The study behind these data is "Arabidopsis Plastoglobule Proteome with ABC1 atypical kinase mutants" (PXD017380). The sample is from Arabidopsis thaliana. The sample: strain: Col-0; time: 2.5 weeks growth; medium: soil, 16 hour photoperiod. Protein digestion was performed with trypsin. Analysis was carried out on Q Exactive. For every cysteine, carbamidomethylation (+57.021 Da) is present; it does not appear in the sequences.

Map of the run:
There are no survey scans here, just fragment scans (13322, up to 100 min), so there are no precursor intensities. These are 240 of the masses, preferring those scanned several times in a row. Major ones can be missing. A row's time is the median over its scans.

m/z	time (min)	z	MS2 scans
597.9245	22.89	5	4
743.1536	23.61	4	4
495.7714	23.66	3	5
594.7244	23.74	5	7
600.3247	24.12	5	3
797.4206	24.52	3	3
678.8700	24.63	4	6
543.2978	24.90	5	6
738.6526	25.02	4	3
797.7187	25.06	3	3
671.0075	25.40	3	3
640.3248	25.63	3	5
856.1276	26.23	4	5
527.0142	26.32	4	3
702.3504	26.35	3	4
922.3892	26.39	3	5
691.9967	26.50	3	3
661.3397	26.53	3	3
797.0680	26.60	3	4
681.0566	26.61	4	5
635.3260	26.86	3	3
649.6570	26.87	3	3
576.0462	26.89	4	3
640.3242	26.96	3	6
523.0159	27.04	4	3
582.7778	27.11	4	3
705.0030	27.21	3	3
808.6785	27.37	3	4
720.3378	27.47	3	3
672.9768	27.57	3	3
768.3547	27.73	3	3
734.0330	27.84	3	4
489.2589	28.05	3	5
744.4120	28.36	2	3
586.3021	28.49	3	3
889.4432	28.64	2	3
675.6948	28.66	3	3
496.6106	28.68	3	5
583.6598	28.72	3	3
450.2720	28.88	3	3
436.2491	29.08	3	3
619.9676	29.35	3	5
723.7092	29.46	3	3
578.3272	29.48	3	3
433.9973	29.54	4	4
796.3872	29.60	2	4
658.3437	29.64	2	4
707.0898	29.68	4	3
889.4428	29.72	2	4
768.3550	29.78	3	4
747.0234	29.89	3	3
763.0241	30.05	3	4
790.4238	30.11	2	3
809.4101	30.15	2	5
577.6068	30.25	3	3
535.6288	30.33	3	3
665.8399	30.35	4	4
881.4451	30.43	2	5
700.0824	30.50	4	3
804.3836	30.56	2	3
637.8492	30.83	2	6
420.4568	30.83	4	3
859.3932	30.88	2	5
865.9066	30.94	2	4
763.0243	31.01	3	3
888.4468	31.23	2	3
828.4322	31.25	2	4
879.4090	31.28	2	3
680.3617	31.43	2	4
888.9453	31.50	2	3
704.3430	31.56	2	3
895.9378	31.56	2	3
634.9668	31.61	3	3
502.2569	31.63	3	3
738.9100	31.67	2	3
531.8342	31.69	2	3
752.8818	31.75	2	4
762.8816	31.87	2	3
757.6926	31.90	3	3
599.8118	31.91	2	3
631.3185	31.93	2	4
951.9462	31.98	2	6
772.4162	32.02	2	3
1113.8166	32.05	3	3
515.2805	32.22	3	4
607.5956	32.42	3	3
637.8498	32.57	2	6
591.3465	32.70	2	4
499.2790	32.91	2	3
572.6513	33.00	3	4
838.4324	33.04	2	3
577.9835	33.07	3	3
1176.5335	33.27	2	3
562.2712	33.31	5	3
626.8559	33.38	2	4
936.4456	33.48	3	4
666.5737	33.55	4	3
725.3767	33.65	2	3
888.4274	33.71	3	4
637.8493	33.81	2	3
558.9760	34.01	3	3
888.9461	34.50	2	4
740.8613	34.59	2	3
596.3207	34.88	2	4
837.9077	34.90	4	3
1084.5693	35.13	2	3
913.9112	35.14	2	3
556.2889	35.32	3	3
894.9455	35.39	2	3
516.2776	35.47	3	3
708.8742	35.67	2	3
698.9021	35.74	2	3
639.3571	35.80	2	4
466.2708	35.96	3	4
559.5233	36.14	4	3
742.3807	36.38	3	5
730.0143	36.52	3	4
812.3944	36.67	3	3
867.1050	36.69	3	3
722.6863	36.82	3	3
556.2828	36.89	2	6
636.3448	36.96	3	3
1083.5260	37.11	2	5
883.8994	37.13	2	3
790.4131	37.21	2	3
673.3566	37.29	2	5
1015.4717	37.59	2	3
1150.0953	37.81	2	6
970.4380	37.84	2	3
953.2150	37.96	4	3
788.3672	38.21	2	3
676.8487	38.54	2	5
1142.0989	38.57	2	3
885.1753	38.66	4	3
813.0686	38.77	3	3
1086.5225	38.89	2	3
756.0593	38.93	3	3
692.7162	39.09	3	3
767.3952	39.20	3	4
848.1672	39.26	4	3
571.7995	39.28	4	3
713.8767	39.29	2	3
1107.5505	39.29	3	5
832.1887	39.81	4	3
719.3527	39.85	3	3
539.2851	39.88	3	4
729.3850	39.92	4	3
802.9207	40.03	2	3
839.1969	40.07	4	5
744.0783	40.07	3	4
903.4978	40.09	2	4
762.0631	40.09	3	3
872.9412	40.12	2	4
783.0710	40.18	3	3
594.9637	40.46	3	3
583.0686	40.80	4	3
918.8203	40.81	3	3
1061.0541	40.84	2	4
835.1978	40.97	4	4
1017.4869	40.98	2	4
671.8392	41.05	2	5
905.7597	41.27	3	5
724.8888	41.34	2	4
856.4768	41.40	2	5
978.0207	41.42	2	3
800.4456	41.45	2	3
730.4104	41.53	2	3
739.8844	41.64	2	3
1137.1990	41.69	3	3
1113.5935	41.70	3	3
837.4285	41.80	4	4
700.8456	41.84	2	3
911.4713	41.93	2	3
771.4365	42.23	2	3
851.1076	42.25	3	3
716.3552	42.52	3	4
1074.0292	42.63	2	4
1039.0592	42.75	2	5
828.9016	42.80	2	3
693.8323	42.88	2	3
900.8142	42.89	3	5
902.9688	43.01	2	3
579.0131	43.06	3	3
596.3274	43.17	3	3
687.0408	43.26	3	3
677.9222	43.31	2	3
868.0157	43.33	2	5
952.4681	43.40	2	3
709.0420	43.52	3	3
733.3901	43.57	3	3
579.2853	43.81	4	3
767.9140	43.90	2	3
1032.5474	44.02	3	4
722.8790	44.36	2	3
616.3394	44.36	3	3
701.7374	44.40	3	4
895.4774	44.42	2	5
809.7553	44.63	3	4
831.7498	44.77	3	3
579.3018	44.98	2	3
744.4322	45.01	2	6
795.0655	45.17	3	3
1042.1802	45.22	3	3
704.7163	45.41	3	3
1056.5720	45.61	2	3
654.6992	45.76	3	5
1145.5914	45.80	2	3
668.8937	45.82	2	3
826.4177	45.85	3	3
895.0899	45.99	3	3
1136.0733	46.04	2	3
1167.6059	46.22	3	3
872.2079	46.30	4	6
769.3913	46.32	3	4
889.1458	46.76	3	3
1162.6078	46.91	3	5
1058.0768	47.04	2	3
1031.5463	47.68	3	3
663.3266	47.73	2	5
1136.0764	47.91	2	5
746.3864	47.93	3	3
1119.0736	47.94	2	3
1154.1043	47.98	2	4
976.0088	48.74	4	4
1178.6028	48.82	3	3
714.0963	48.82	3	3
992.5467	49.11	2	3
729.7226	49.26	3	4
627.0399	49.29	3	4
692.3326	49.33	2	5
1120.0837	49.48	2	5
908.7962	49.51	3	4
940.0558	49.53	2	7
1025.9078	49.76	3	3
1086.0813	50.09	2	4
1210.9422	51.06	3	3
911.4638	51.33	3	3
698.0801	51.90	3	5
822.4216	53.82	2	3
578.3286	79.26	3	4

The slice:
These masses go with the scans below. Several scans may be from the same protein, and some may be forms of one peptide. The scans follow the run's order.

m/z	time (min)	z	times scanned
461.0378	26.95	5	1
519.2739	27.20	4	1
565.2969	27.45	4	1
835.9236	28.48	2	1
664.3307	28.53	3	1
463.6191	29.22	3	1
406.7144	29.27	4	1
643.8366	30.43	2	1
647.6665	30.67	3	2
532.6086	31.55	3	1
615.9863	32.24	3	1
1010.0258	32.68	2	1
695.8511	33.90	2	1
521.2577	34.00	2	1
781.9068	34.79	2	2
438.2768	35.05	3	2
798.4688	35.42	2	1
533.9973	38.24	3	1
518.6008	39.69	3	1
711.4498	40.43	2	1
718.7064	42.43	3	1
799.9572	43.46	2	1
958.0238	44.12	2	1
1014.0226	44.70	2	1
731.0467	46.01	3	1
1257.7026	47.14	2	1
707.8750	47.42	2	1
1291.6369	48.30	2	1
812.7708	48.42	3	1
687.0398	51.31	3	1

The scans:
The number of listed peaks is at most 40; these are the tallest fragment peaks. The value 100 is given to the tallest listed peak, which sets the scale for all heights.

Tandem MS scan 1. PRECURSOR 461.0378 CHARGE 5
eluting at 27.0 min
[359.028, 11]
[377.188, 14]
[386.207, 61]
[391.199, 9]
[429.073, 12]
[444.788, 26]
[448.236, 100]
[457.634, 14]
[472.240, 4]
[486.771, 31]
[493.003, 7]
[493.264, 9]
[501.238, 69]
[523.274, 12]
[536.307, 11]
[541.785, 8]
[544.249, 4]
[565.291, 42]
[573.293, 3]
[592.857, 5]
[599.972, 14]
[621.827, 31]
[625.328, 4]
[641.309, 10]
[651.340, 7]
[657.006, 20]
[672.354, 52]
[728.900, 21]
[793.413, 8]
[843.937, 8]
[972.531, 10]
Fragment ions: 386.207 -> y6(2+) | 501.238 -> y8(2+) | 565.291 -> y9(2+) | 377.188 -> y9(3+) | 621.827 -> y10(2+) | 672.354 -> y11(2+) | 728.900 -> y12(2+) | 793.413 -> y13(2+) | 843.937 -> y14(2+) | 657.006 -> y17(3+) | 544.249 -> y4-17 | 641.309 -> y5-17 | 448.236 -> parent-64(5+) | 457.634 -> parent-17(5+) | 472.240 -> int(QTEI)
Proposed sequence: M(+15.99)GKPGQTEITLKDDLPDRDR - 90%

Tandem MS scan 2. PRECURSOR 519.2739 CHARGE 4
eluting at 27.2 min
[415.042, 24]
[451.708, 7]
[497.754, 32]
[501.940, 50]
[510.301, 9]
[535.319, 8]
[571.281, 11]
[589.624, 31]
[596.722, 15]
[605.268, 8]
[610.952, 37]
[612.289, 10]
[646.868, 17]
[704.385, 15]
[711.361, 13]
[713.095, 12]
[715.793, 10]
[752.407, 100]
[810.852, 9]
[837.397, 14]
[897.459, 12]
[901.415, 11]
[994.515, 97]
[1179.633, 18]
Fragment ions: 612.289 -> y5 | 711.361 -> y6 | 897.459 -> y8 | 994.515 -> y9 | 497.754 -> y9(2+) | 1179.633 -> y11 | 646.868 -> y12(2+) | 752.407 -> y14(2+) | 501.940 -> y14(3+) | 571.281 -> b6
Proposed sequence: SAEPSVPNIGKPSVVNHEGR - 90%

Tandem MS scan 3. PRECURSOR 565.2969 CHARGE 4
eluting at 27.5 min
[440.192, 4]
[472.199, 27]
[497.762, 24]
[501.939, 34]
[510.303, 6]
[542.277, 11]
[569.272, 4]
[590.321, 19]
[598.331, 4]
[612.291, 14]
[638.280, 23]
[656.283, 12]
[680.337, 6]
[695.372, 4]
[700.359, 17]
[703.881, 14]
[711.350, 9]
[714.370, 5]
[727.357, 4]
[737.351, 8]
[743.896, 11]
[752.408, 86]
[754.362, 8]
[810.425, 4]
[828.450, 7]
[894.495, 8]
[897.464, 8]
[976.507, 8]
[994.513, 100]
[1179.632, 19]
Compared with scan 2, the neutral mass is about 184.09 Da heavier. Recurring here: scan 2's y5, y6, y8, y9, y9(2+), y11, y14(2+) and y14(3+).
Fragment ions: 612.291 -> y5 | 711.350 -> y6 | 810.425 -> y7 | 897.464 -> y8 | 994.513 -> y9 | 497.762 -> y9(2+) | 1179.632 -> y11 | 590.321 -> y11(2+) | 703.881 -> y13(2+) | 752.408 -> y14(2+) | 501.939 -> y14(3+) | 472.199 -> b5 | 656.283 -> b7 | 976.507 -> y9-18 | 695.372 -> y13-17(2+) | 743.896 -> y14-17(2+) | 638.280 -> b7-18 | 737.351 -> b8-18 | 510.303 -> int(PNIGK)
Proposed sequence: PSSAEPSVPNIGKPSVVNHEGR - 90%

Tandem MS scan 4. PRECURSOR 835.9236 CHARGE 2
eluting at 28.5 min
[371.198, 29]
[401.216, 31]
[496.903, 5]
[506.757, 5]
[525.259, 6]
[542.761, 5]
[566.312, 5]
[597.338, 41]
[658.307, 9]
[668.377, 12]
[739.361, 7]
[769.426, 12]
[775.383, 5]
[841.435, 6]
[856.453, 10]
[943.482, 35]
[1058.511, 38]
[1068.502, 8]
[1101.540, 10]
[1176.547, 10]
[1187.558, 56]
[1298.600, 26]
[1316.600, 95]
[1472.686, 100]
Fragment ions: 401.216 -> y3 | 597.338 -> y5 | 668.377 -> y6 | 769.426 -> y7 | 856.453 -> y8 | 943.482 -> y9 | 1058.511 -> y10 | 1187.558 -> y11 | 1316.600 -> y12 | 1472.686 -> y14 | 1298.600 -> y12-18
Proposed sequence: VVGVEEDSSTAPVPER - 90%

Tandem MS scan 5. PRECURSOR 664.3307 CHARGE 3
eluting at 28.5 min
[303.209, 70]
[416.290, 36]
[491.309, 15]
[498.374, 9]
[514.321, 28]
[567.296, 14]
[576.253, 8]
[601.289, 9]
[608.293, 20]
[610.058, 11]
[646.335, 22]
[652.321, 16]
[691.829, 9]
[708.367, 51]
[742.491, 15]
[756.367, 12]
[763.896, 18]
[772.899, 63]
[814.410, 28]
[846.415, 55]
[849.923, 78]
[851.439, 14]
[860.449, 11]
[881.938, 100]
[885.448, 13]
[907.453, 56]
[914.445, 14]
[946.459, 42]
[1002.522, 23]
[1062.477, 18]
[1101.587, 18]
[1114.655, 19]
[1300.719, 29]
Fragment ions: 303.209 -> y3 | 416.290 -> y4 | 742.491 -> y7 | 1114.655 -> y10 | 1300.719 -> y12 | 772.899 -> y14(2+) | 846.415 -> y15(2+) | 881.938 -> y16(2+) | 946.459 -> y17(2+) | 491.309 -> y9-18(2+) | 763.896 -> y14-18(2+)
Proposed sequence: VEAM(+15.99)EDGEDEKNIVIVGK - 99%

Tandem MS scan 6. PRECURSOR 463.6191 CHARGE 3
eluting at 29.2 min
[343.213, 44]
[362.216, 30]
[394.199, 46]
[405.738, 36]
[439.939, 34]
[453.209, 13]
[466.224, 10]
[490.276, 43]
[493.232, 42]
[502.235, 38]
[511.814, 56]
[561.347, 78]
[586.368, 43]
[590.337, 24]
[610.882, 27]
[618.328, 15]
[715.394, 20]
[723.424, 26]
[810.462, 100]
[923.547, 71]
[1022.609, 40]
Fragment ions: 586.368 -> y5 | 723.424 -> y6 | 362.216 -> y6(2+) | 810.462 -> y7 | 405.738 -> y7(2+) | 923.547 -> y8 | 1022.609 -> y9 | 511.814 -> y9(2+) | 561.347 -> y10(2+) | 610.882 -> y11(2+) | 439.939 -> y12(3+)
Proposed sequence: APVVVISHQAVLR - 99%

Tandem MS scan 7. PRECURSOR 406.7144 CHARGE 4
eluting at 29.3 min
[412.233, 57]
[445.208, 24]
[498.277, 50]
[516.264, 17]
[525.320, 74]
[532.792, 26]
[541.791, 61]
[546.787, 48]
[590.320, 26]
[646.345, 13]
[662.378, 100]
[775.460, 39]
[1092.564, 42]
Fragment ions: 412.233 -> y4 | 525.320 -> y5 | 662.378 -> y6 | 775.460 -> y7 | 498.277 -> y9(2+) | 541.791 -> y10(2+) | 590.320 -> y11(2+) | 445.208 -> b4 | 532.792 -> y10-18(2+)
Proposed sequence: FAPEPSGYLHIGHAK - 99%

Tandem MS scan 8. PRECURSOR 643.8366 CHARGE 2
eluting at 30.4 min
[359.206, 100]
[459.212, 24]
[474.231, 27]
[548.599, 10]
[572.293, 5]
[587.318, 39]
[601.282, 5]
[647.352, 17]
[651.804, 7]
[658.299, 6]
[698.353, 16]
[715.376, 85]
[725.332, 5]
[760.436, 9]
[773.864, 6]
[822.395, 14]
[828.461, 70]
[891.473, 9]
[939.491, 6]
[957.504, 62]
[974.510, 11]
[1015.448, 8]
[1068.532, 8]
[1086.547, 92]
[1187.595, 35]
Fragment ions: 359.206 -> y3 | 474.231 -> y4 | 587.318 -> y5 | 715.376 -> y6 | 828.461 -> y7 | 957.504 -> y8 | 1086.547 -> y9 | 1187.595 -> y10 | 459.212 -> b4 | 572.293 -> b5 | 698.353 -> y6-17 | 939.491 -> y8-18 | 1068.532 -> y9-18
Proposed sequence: VTEEIQLDPSR - 99%

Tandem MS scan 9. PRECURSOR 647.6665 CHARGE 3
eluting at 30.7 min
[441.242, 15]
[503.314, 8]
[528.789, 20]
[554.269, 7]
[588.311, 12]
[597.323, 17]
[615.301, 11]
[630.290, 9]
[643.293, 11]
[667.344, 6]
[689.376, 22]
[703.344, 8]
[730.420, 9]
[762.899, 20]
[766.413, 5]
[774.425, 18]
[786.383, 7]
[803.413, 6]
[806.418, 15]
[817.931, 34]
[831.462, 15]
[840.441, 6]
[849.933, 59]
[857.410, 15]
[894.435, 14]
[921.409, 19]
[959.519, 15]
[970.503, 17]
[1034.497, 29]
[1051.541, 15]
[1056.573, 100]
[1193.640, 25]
Fragment ions: 503.314 -> y5 | 959.519 -> y10 | 1056.573 -> y11 | 528.789 -> y11(2+) | 1193.640 -> y12 | 597.323 -> y12(2+) | 689.376 -> y14(2+) | 762.899 -> y15(2+) | 806.418 -> y16(2+) | 849.933 -> y17(2+) | 588.311 -> y12-18(2+) | 817.931 -> y17-64(2+)
Proposed sequence: EISSM(+15.99)AIHPGGDNLIVGSK - 90%

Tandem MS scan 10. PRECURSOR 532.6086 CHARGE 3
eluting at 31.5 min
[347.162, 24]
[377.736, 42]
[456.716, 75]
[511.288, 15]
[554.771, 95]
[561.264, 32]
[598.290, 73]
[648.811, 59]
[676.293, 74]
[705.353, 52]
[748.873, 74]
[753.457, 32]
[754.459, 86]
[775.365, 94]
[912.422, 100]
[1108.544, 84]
Fragment ions: 347.162 -> y3 | 561.264 -> y5 | 676.293 -> y6 | 775.365 -> y7 | 912.422 -> y8 | 456.716 -> y8(2+) | 1108.544 -> y10 | 554.771 -> y10(2+) | 598.290 -> y11(2+) | 648.811 -> y12(2+) | 705.353 -> y13(2+) | 748.873 -> y14(2+)
Proposed sequence: VSLTSPVHVDVDDGR - 99%

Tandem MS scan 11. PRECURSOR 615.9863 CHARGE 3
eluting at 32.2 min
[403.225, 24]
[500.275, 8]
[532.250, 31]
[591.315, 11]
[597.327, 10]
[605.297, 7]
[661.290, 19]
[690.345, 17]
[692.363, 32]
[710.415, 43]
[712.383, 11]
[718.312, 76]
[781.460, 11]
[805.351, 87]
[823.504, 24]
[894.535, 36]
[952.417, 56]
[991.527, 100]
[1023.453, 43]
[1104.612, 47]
Fragment ions: 532.250 -> y5 | 661.290 -> y6 | 718.312 -> y7 | 805.351 -> y8 | 952.417 -> y9 | 1023.453 -> y10 | 500.275 -> b4 | 597.327 -> b5 | 710.415 -> b6 | 823.504 -> b7 | 894.535 -> b8
Proposed sequence: LKEEPIIAFSGEEGNGR - 99%

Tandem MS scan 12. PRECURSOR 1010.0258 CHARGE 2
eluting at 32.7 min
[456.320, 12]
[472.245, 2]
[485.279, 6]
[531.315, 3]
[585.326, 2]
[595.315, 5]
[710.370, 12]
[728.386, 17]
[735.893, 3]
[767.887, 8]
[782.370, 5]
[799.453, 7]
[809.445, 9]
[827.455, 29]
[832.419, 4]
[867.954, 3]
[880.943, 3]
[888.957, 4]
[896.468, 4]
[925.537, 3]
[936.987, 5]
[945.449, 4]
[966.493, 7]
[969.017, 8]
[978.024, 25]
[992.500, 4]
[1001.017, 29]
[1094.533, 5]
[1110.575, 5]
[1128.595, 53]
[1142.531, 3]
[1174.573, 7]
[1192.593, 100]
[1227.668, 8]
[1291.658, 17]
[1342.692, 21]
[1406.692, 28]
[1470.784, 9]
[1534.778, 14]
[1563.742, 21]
Fragment ions: 595.315 -> y5 | 966.493 -> y9 | 1192.593 -> y11 | 1291.658 -> y12 | 1406.692 -> y13 | 1534.778 -> y14 | 767.887 -> y14(2+) | 832.419 -> y15(2+) | 888.957 -> y16(2+) | 728.386 -> b6 | 827.455 -> b7 | 1110.575 -> b10 | 531.315 -> y5-64 | 1128.595 -> y11-64 | 1174.573 -> y11-18 | 1227.668 -> y12-64 | 1342.692 -> y13-64 | 1470.784 -> y14-64 | 735.893 -> y14-64(2+) | 936.987 -> y17-17(2+) | 710.370 -> b6-18 | 809.445 -> b7-18 | 978.024 -> parent-64(2+) | 1001.017 -> parent-18(2+) | 472.245 -> int(EKDV)
Proposed sequence: ELLEKDVPEGNSLSM(+15.99)ITK - 99%

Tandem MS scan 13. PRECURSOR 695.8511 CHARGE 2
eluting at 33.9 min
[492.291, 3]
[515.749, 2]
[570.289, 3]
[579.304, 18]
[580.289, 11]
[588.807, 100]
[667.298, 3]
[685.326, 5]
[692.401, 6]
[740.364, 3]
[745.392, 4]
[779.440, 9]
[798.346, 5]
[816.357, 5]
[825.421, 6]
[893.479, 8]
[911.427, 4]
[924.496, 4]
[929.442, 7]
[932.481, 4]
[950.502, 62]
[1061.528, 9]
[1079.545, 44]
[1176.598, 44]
Fragment ions: 492.291 -> y4 | 692.401 -> y6 | 779.440 -> y7 | 893.479 -> y8 | 950.502 -> y9 | 1079.545 -> y10 | 1176.598 -> y11 | 588.807 -> y11(2+) | 932.481 -> y9-18 | 1061.528 -> y10-18 | 580.289 -> y11-17(2+)
Proposed sequence: DVPEGNSLSMITK - 99%

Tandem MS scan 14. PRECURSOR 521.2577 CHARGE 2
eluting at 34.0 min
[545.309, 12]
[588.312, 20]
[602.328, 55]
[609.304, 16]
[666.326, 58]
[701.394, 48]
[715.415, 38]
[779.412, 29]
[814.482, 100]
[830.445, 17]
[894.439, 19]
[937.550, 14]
Fragment ions: 609.304 -> y5 | 666.326 -> y6 | 779.412 -> y7 | 894.439 -> y8 | 602.328 -> y6-64 | 715.415 -> y7-64
Proposed sequence: FDLGSIM(+15.99)SR - 95%

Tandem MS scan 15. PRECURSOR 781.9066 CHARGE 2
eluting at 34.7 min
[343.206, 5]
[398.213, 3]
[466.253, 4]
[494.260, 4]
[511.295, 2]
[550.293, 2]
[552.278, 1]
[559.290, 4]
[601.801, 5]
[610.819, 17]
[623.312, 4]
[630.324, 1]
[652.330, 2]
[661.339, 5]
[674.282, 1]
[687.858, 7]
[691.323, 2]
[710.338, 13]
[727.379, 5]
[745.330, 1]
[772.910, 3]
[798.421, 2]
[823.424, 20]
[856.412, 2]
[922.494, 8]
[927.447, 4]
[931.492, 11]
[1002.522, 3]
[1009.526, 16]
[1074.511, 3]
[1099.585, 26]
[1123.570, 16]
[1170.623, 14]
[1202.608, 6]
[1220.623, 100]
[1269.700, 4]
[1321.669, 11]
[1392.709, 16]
Fragment ions: 494.260 -> y4 | 623.312 -> y5 | 710.338 -> y6 | 823.424 -> y7 | 922.494 -> y8 | 1009.526 -> y9 | 1123.570 -> y10 | 1220.623 -> y11 | 610.819 -> y11(2+) | 1321.669 -> y12 | 661.339 -> y12(2+) | 1392.709 -> y13 | 1202.608 -> y11-18 | 652.330 -> y12-18(2+) | 687.858 -> y13-18(2+) | 772.910 -> parent-18(2+)
Proposed sequence: AVATPNSVLSEEAFK - 99%

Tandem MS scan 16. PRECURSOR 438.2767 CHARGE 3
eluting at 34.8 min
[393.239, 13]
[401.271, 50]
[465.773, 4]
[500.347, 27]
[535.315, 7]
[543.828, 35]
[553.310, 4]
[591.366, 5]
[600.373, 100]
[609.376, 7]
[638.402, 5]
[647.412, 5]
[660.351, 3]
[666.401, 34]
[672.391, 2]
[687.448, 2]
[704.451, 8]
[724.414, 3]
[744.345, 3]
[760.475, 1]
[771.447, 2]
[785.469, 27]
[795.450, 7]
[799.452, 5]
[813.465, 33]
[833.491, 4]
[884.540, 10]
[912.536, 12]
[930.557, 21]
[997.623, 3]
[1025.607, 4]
Fragment ions: 500.347 -> y4 | 647.412 -> y5 | 704.451 -> y6 | 833.491 -> y7 | 930.557 -> y8 | 465.773 -> y8(2+) | 543.828 -> y9(2+) | 600.373 -> y10(2+) | 609.376 -> b5 | 666.401 -> b6 | 813.465 -> b7 | 912.536 -> b8 | 1025.607 -> b9 | 535.315 -> y9-17(2+) | 591.366 -> b5-18 | 795.450 -> b7-18 | 638.402 -> a6 | 785.469 -> a7 | 884.540 -> a8 | 997.623 -> a9
Proposed sequence: ILRPEGFVIIR - 90%; or ILRPEGIVIFR - 10%

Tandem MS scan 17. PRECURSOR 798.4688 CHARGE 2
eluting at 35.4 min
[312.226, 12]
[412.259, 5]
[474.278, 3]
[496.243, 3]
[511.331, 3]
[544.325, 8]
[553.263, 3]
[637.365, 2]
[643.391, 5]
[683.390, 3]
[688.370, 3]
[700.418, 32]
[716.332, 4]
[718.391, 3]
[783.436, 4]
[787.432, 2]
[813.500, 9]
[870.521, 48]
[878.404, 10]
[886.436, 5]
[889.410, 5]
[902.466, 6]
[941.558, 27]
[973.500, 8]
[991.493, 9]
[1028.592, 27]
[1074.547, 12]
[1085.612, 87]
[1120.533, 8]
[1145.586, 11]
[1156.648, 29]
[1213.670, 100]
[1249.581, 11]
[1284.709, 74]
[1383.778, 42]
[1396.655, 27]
Fragment ions: 544.325 -> y5 | 643.391 -> y6 | 700.418 -> y7 | 813.500 -> y8 | 870.521 -> y9 | 941.558 -> y10 | 1028.592 -> y11 | 1085.612 -> y12 | 1156.648 -> y13 | 1213.670 -> y14 | 1284.709 -> y15 | 1383.778 -> y16 | 511.331 -> b6 | 783.436 -> b10 | 683.390 -> y7-17 | 637.365 -> b8-18
Proposed sequence: IVVAGAGSAGIGVLNAAR - 99%
Probably co-isolated: AKFEELCSDLLDR, 2+, precursor 798.39. Ions: 878.404 -> y7 | 991.493 -> y8 | 1120.533 -> y9 | 1249.581 -> y10 | 1396.655 -> y11

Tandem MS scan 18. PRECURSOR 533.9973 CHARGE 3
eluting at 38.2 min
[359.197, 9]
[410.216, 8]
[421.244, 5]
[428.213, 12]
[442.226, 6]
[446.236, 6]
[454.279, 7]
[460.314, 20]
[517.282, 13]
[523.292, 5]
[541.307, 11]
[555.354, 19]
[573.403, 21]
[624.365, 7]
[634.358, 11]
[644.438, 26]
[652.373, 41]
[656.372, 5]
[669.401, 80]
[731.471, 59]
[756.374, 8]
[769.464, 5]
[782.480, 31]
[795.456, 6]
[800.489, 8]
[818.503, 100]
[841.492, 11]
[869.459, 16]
Fragment ions: 460.314 -> y4 | 573.403 -> y5 | 644.438 -> y6 | 731.471 -> y7 | 818.503 -> y8 | 555.354 -> b5 | 669.401 -> b6 | 782.480 -> b7 | 800.489 -> y8-18 | 652.373 -> b6-17 | 359.197 -> int(ISSA)
Proposed sequence: KVVVENISSALSILK - 99%

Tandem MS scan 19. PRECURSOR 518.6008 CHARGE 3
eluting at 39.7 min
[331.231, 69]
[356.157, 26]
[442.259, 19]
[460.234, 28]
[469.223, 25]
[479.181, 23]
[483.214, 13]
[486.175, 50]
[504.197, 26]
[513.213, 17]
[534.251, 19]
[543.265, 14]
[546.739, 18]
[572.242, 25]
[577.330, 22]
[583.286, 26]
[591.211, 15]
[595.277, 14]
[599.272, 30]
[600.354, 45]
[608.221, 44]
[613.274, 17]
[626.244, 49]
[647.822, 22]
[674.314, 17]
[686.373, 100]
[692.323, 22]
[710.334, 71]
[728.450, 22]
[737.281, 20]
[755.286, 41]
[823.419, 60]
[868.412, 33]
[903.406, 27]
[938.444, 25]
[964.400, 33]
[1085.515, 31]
Fragment ions: 331.231 -> y3 | 613.274 -> y5 | 710.334 -> y6 | 823.419 -> y7 | 938.444 -> y8 | 1085.515 -> y9 | 543.265 -> y9(2+) | 595.277 -> y5-18 | 692.323 -> y6-18 | 534.251 -> y9-18(2+) | 647.822 -> y12-18(2+)
Proposed sequence: IQGAVFDLPEEIAK with an aluminium ion in place of three protons (+23.958 Da); the site is not settled - 40%

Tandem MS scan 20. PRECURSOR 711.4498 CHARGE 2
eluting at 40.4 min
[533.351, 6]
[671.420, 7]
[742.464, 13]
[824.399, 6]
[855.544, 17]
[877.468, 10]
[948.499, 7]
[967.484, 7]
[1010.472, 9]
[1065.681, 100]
Fragment ions: 671.420 -> y6 | 742.464 -> y7 | 855.544 -> y8 | 1065.681 -> y10 | 533.351 -> y10(2+)
Proposed sequence: GLSVPIIAGQVVLR - 90%

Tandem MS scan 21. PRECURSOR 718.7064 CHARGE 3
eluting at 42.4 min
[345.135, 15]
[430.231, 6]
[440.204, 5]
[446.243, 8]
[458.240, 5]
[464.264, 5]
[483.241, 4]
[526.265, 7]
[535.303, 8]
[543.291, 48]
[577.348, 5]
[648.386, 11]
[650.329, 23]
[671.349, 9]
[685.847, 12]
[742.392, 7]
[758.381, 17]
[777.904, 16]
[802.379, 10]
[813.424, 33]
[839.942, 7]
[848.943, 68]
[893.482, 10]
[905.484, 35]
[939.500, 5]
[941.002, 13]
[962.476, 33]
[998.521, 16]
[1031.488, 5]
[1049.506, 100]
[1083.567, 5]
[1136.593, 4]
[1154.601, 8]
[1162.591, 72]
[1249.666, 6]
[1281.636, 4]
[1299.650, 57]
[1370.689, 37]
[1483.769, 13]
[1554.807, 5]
Fragment ions: 446.243 -> y4 | 543.291 -> y5 | 758.381 -> y7 | 962.476 -> y9 | 1049.506 -> y10 | 1162.591 -> y11 | 1299.650 -> y12 | 650.329 -> y12(2+) | 1370.689 -> y13 | 685.847 -> y13(2+) | 1554.807 -> y15 | 777.904 -> y15(2+) | 813.424 -> y16(2+) | 848.943 -> y17(2+) | 905.484 -> y18(2+) | 941.002 -> y19(2+) | 998.521 -> y20(2+) | 345.135 -> b4 | 671.349 -> b8 | 1249.666 -> b14 | 1483.769 -> b16 | 742.392 -> b16(2+) | 526.265 -> y5-17 | 1031.488 -> y10-18 | 1281.636 -> y12-18 | 839.942 -> y17-18(2+)
Proposed sequence: GTDALAAALAHLSGFSQPPSSR - 99%

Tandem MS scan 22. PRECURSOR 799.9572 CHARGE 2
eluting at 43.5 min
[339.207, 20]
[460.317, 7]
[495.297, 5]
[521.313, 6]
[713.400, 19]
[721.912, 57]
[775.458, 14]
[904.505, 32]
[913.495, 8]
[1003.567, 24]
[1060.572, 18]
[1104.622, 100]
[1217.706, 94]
Fragment ions: 460.317 -> y4 | 775.458 -> y7 | 904.505 -> y8 | 1003.567 -> y9 | 1104.622 -> y10 | 1217.706 -> y11 | 721.912 -> y13(2+) | 495.297 -> b5 | 713.400 -> y13-17(2+) | 339.207 -> int(PQI)
Proposed sequence: GVPQITVESVESLIK - 99%

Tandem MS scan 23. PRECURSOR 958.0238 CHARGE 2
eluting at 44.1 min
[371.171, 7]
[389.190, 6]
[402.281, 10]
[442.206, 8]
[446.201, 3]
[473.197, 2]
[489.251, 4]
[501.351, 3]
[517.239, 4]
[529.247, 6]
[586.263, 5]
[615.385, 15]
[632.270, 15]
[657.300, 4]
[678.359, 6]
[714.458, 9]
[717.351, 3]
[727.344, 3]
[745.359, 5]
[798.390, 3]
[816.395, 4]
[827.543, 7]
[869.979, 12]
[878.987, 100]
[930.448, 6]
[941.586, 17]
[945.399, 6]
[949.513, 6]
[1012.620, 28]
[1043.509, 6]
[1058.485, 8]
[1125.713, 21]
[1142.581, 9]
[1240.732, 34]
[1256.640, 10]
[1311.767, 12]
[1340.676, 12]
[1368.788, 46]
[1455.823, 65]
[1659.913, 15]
Fragment ions: 615.385 -> y6 | 714.458 -> y7 | 827.543 -> y8 | 941.586 -> y9 | 1012.620 -> y10 | 1125.713 -> y11 | 1240.732 -> y12 | 1311.767 -> y13 | 1368.788 -> y14 | 1455.823 -> y15 | 1659.913 -> y17 | 878.987 -> y18(2+) | 869.979 -> y18-18(2+) | 442.206 -> b5-18 | 529.247 -> b6-18 | 586.263 -> b7-18 | 657.300 -> b8-18 | 949.513 -> parent-17(2+) | 517.239 -> int(PGFSGA)
Proposed sequence: GTPGFSGADLANLVNVAALK - 99%

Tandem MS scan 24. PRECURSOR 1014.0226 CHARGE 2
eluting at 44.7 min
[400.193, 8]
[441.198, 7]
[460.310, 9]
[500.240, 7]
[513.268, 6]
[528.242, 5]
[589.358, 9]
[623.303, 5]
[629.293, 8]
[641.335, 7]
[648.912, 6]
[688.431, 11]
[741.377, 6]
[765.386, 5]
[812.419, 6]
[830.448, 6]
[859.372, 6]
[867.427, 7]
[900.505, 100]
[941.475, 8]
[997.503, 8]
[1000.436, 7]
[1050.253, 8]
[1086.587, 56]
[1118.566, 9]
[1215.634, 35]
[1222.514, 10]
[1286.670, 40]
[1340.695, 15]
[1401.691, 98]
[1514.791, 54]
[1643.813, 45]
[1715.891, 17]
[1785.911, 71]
Fragment ions: 460.310 -> y4 | 589.358 -> y5 | 688.431 -> y6 | 900.505 -> y8 | 1086.587 -> y9 | 1215.634 -> y10 | 1286.670 -> y11 | 1401.691 -> y12 | 1514.791 -> y13 | 1643.813 -> y14 | 1785.911 -> y16 | 513.268 -> b5 | 741.377 -> b7 | 812.419 -> b8 | 941.475 -> b9 | 441.198 -> int(PDVE)
Proposed sequence: LQAAELDAEWPDVESLIK - 99%

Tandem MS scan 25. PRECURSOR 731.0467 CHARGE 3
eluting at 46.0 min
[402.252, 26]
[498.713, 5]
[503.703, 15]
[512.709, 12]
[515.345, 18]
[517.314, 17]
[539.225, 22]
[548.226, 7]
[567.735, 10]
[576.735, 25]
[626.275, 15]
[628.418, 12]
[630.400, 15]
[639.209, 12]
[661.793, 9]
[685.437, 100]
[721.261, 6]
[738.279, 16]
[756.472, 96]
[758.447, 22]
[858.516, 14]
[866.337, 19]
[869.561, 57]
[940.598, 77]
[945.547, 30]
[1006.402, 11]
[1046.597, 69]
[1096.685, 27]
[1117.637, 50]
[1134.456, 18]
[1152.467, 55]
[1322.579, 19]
Fragment ions: 402.252 -> y4 | 628.418 -> y6 | 685.437 -> y7 | 756.472 -> y8 | 869.561 -> y9 | 940.598 -> y10 | 1096.685 -> y12 | 639.209 -> b5 | 738.279 -> b6 | 866.337 -> b7 | 1152.467 -> b11 | 1322.579 -> b13 | 1006.402 -> b9-18 | 1134.456 -> b11-18
Proposed sequence: M(+15.99)FNDDVQGTAGVAIAGLLGAVR - 99%

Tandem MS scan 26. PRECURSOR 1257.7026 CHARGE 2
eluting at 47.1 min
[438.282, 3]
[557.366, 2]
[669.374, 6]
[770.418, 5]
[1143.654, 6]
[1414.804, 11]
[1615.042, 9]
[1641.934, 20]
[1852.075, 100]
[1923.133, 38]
Fragment ions: 669.374 -> y7 | 770.418 -> y8 | 1143.654 -> y11 | 1414.804 -> y14 | 1641.934 -> y17 | 1852.075 -> y19 | 1923.133 -> y20
Proposed sequence: GISM(+15.99)SVAPLGAVSAILFITPSAPAAR picked at isotope +1 - 90%

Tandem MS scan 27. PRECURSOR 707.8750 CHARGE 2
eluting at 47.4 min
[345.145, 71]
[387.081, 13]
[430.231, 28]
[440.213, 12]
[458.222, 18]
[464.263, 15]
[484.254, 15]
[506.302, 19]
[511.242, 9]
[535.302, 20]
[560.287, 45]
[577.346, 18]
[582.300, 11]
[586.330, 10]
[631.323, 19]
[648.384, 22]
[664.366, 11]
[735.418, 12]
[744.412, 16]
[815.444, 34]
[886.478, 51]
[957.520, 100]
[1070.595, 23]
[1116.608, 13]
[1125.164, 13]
Compared with scan 21, this peptide measures about 739.36 Da lighter. Recurring here: scan 21's b4. Shifted by that mass: scan 21's y12 to 560.287 (y5 here), y13 to 631.323 (y6 here), y15 to 815.444 (y8 here).
Fragment ions: 560.287 -> y5 | 631.323 -> y6 | 744.412 -> y7 | 815.444 -> y8 | 886.478 -> y9 | 957.520 -> y10 | 1070.595 -> y11 | 345.145 -> b4 | 458.222 -> b5 | 440.213 -> b5-18 | 511.242 -> b6-18 | 582.300 -> b7-18 | 430.231 -> a5
Proposed sequence: GTDALAAALAHLSGF - 99%

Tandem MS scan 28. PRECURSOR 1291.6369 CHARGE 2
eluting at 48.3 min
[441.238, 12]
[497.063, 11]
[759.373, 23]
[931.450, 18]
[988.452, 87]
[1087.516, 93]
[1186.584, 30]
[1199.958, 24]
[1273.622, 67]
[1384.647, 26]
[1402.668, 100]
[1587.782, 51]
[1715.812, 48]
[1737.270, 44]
Fragment ions: 759.373 -> y7 | 988.452 -> y10 | 1087.516 -> y11 | 1186.584 -> y12 | 1273.622 -> y13 | 1402.668 -> y14 | 1715.812 -> y17 | 441.238 -> b4 | 1384.647 -> y14-18
Proposed sequence: EITPDPLTEALESVVGGDNDQLGGR - 90%

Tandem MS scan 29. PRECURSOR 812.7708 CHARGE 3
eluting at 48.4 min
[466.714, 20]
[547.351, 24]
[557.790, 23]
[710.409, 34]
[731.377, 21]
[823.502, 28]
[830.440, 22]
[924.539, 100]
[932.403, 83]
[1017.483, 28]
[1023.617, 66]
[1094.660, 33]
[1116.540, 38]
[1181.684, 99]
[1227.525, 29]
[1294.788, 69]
Fragment ions: 547.351 -> y5 | 710.409 -> y6 | 823.502 -> y7 | 924.539 -> y8 | 1023.617 -> y9 | 1094.660 -> y10 | 1181.684 -> y11 | 1294.788 -> y12 | 932.403 -> b8
Proposed sequence: VIEAQEDM(+15.99)PILSAVTLYSSLLK - 90%

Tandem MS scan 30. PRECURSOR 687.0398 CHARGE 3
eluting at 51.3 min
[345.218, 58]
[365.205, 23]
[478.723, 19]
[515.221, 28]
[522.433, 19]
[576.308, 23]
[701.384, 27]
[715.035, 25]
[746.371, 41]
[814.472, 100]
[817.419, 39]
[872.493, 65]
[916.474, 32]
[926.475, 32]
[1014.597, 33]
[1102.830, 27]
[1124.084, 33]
Fragment ions: 345.218 -> y3 | 701.384 -> y6 | 814.472 -> y7 | 1014.597 -> y9 | 746.371 -> b7 | 817.419 -> b8 | 916.474 -> b9
Proposed sequence: LAVGFEEAVESILENLPTK - 90%

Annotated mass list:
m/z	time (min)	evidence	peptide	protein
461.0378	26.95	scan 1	M(+15.99)GKPGQTEITLKDDLPDRDR	TIC110
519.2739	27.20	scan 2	SAEPSVPNIGKPSVVNHEGR	S1 motif domain-containing protein (A0A178WFJ4)
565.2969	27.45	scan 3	PSSAEPSVPNIGKPSVVNHEGR	S1 motif domain-containing protein (A0A178WFJ4)
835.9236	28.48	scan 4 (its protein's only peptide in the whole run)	VVGVEEDSSTAPVPER	PPK2 (rests on one peptide)
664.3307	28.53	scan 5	VEAM(+15.99)EDGEDEKNIVIVGK	RH51
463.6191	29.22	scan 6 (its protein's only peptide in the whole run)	APVVVISHQAVLR	FKFBP (rests on one peptide)
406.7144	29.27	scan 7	FAPEPSGYLHIGHAK	At5g26710
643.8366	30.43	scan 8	VTEEIQLDPSR	ISA1
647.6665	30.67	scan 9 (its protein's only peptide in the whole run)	EISSM(+15.99)AIHPGGDNLIVGSK	BOP1 (rests on one peptide)
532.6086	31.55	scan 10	VSLTSPVHVDVDDGR	RH51
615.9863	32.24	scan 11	LKEEPIIAFSGEEGNGR	ATO
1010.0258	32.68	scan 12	ELLEKDVPEGNSLSM(+15.99)ITK	RH3
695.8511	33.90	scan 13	DVPEGNSLSMITK	RH3
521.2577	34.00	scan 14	FDLGSIM(+15.99)SR	ISA1
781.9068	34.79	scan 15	AVATPNSVLSEEAFK	RH3
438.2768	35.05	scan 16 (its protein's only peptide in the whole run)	ILRPEGFVIIR	At5g14430 (rests on one peptide)
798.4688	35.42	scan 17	IVVAGAGSAGIGVLNAAR	NAD-ME1
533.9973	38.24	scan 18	KVVVENISSALSILK	TIC110
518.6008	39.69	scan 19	IQGAVFDLPEEIAK and an aluminium ion in place of three protons (+23.958 Da), position not fixed by the fragments (only a guess)	RH3, if the peptide is right
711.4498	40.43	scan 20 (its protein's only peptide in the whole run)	GLSVPIIAGQVVLR	TGD1 (rests on one peptide)
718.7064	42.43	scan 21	GTDALAAALAHLSGFSQPPSSR	RH3
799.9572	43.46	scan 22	GVPQITVESVESLIK	VPS35A
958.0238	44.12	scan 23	GTPGFSGADLANLVNVAALK	FTSH4
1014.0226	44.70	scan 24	LQAAELDAEWPDVESLIK	S1 motif domain-containing protein (A0A178WFJ4)
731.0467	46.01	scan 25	M(+15.99)FNDDVQGTAGVAIAGLLGAVR	NAD-ME1
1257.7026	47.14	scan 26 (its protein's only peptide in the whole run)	GISM(+15.99)SVAPLGAVSAILFITPSAPAAR picked at isotope +1	HPP transmembrane region domain-containing protein (Q8LAK4) (rests on one peptide)
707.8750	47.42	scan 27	GTDALAAALAHLSGF	RH3
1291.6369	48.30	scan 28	EITPDPLTEALESVVGGDNDQLGGR	S1 motif domain-containing protein (A0A178WFJ4)
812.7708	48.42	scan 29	VIEAQEDM(+15.99)PILSAVTLYSSLLK	VPS35A
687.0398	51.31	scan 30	LAVGFEEAVESILENLPTK	RH3

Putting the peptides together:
- Scans 1 and 18: 2 peptides of Protein TIC110, chloroplastic (TIC110, Q8LPR9). These scans cover residues 348-362 and 698-717 of its 1016 residues.
- Scans 2, 3, 24 and 28: 4 peptides of S1 motif domain-containing protein (AXX17_At1g13210, A0A178WFJ4). These scans cover residues 373-394 and 651-693 of its 767 residues.
- Scans 5 and 10: 2 peptides of DEAD-box ATP-dependent RNA helicase 51 (RH51, Q9LIH9). These scans cover residues 66-83 and 287-301 of its 568 residues.
- Scans 8 and 14: 2 peptides of Isoamylase 1, chloroplastic (ISA1, O04196). These scans cover residues 113-123 and 409-417 of its 783 residues.
- Scans 12, 13, 15, 21, 27 and 30: 6 peptides of DEAD-box ATP-dependent RNA helicase 3, chloroplastic (RH3, Q8L7S8). These scans cover residues 61-75, 265-283, 519-540 and 610-627 of its 748 residues. Scan 19 may belong here too.
- Scans 17 and 25: 2 peptides of NAD-dependent malic enzyme 1, mitochondrial (NAD-ME1, Q9SIU0). These scans cover residues 305-326 and 340-357 of its 623 residues.
- Scans 22 and 29: 2 peptides of Vacuolar protein sorting-associated protein 35A (VPS35A, Q7X659). These scans cover residues 332-353 and 729-743 of its 787 residues.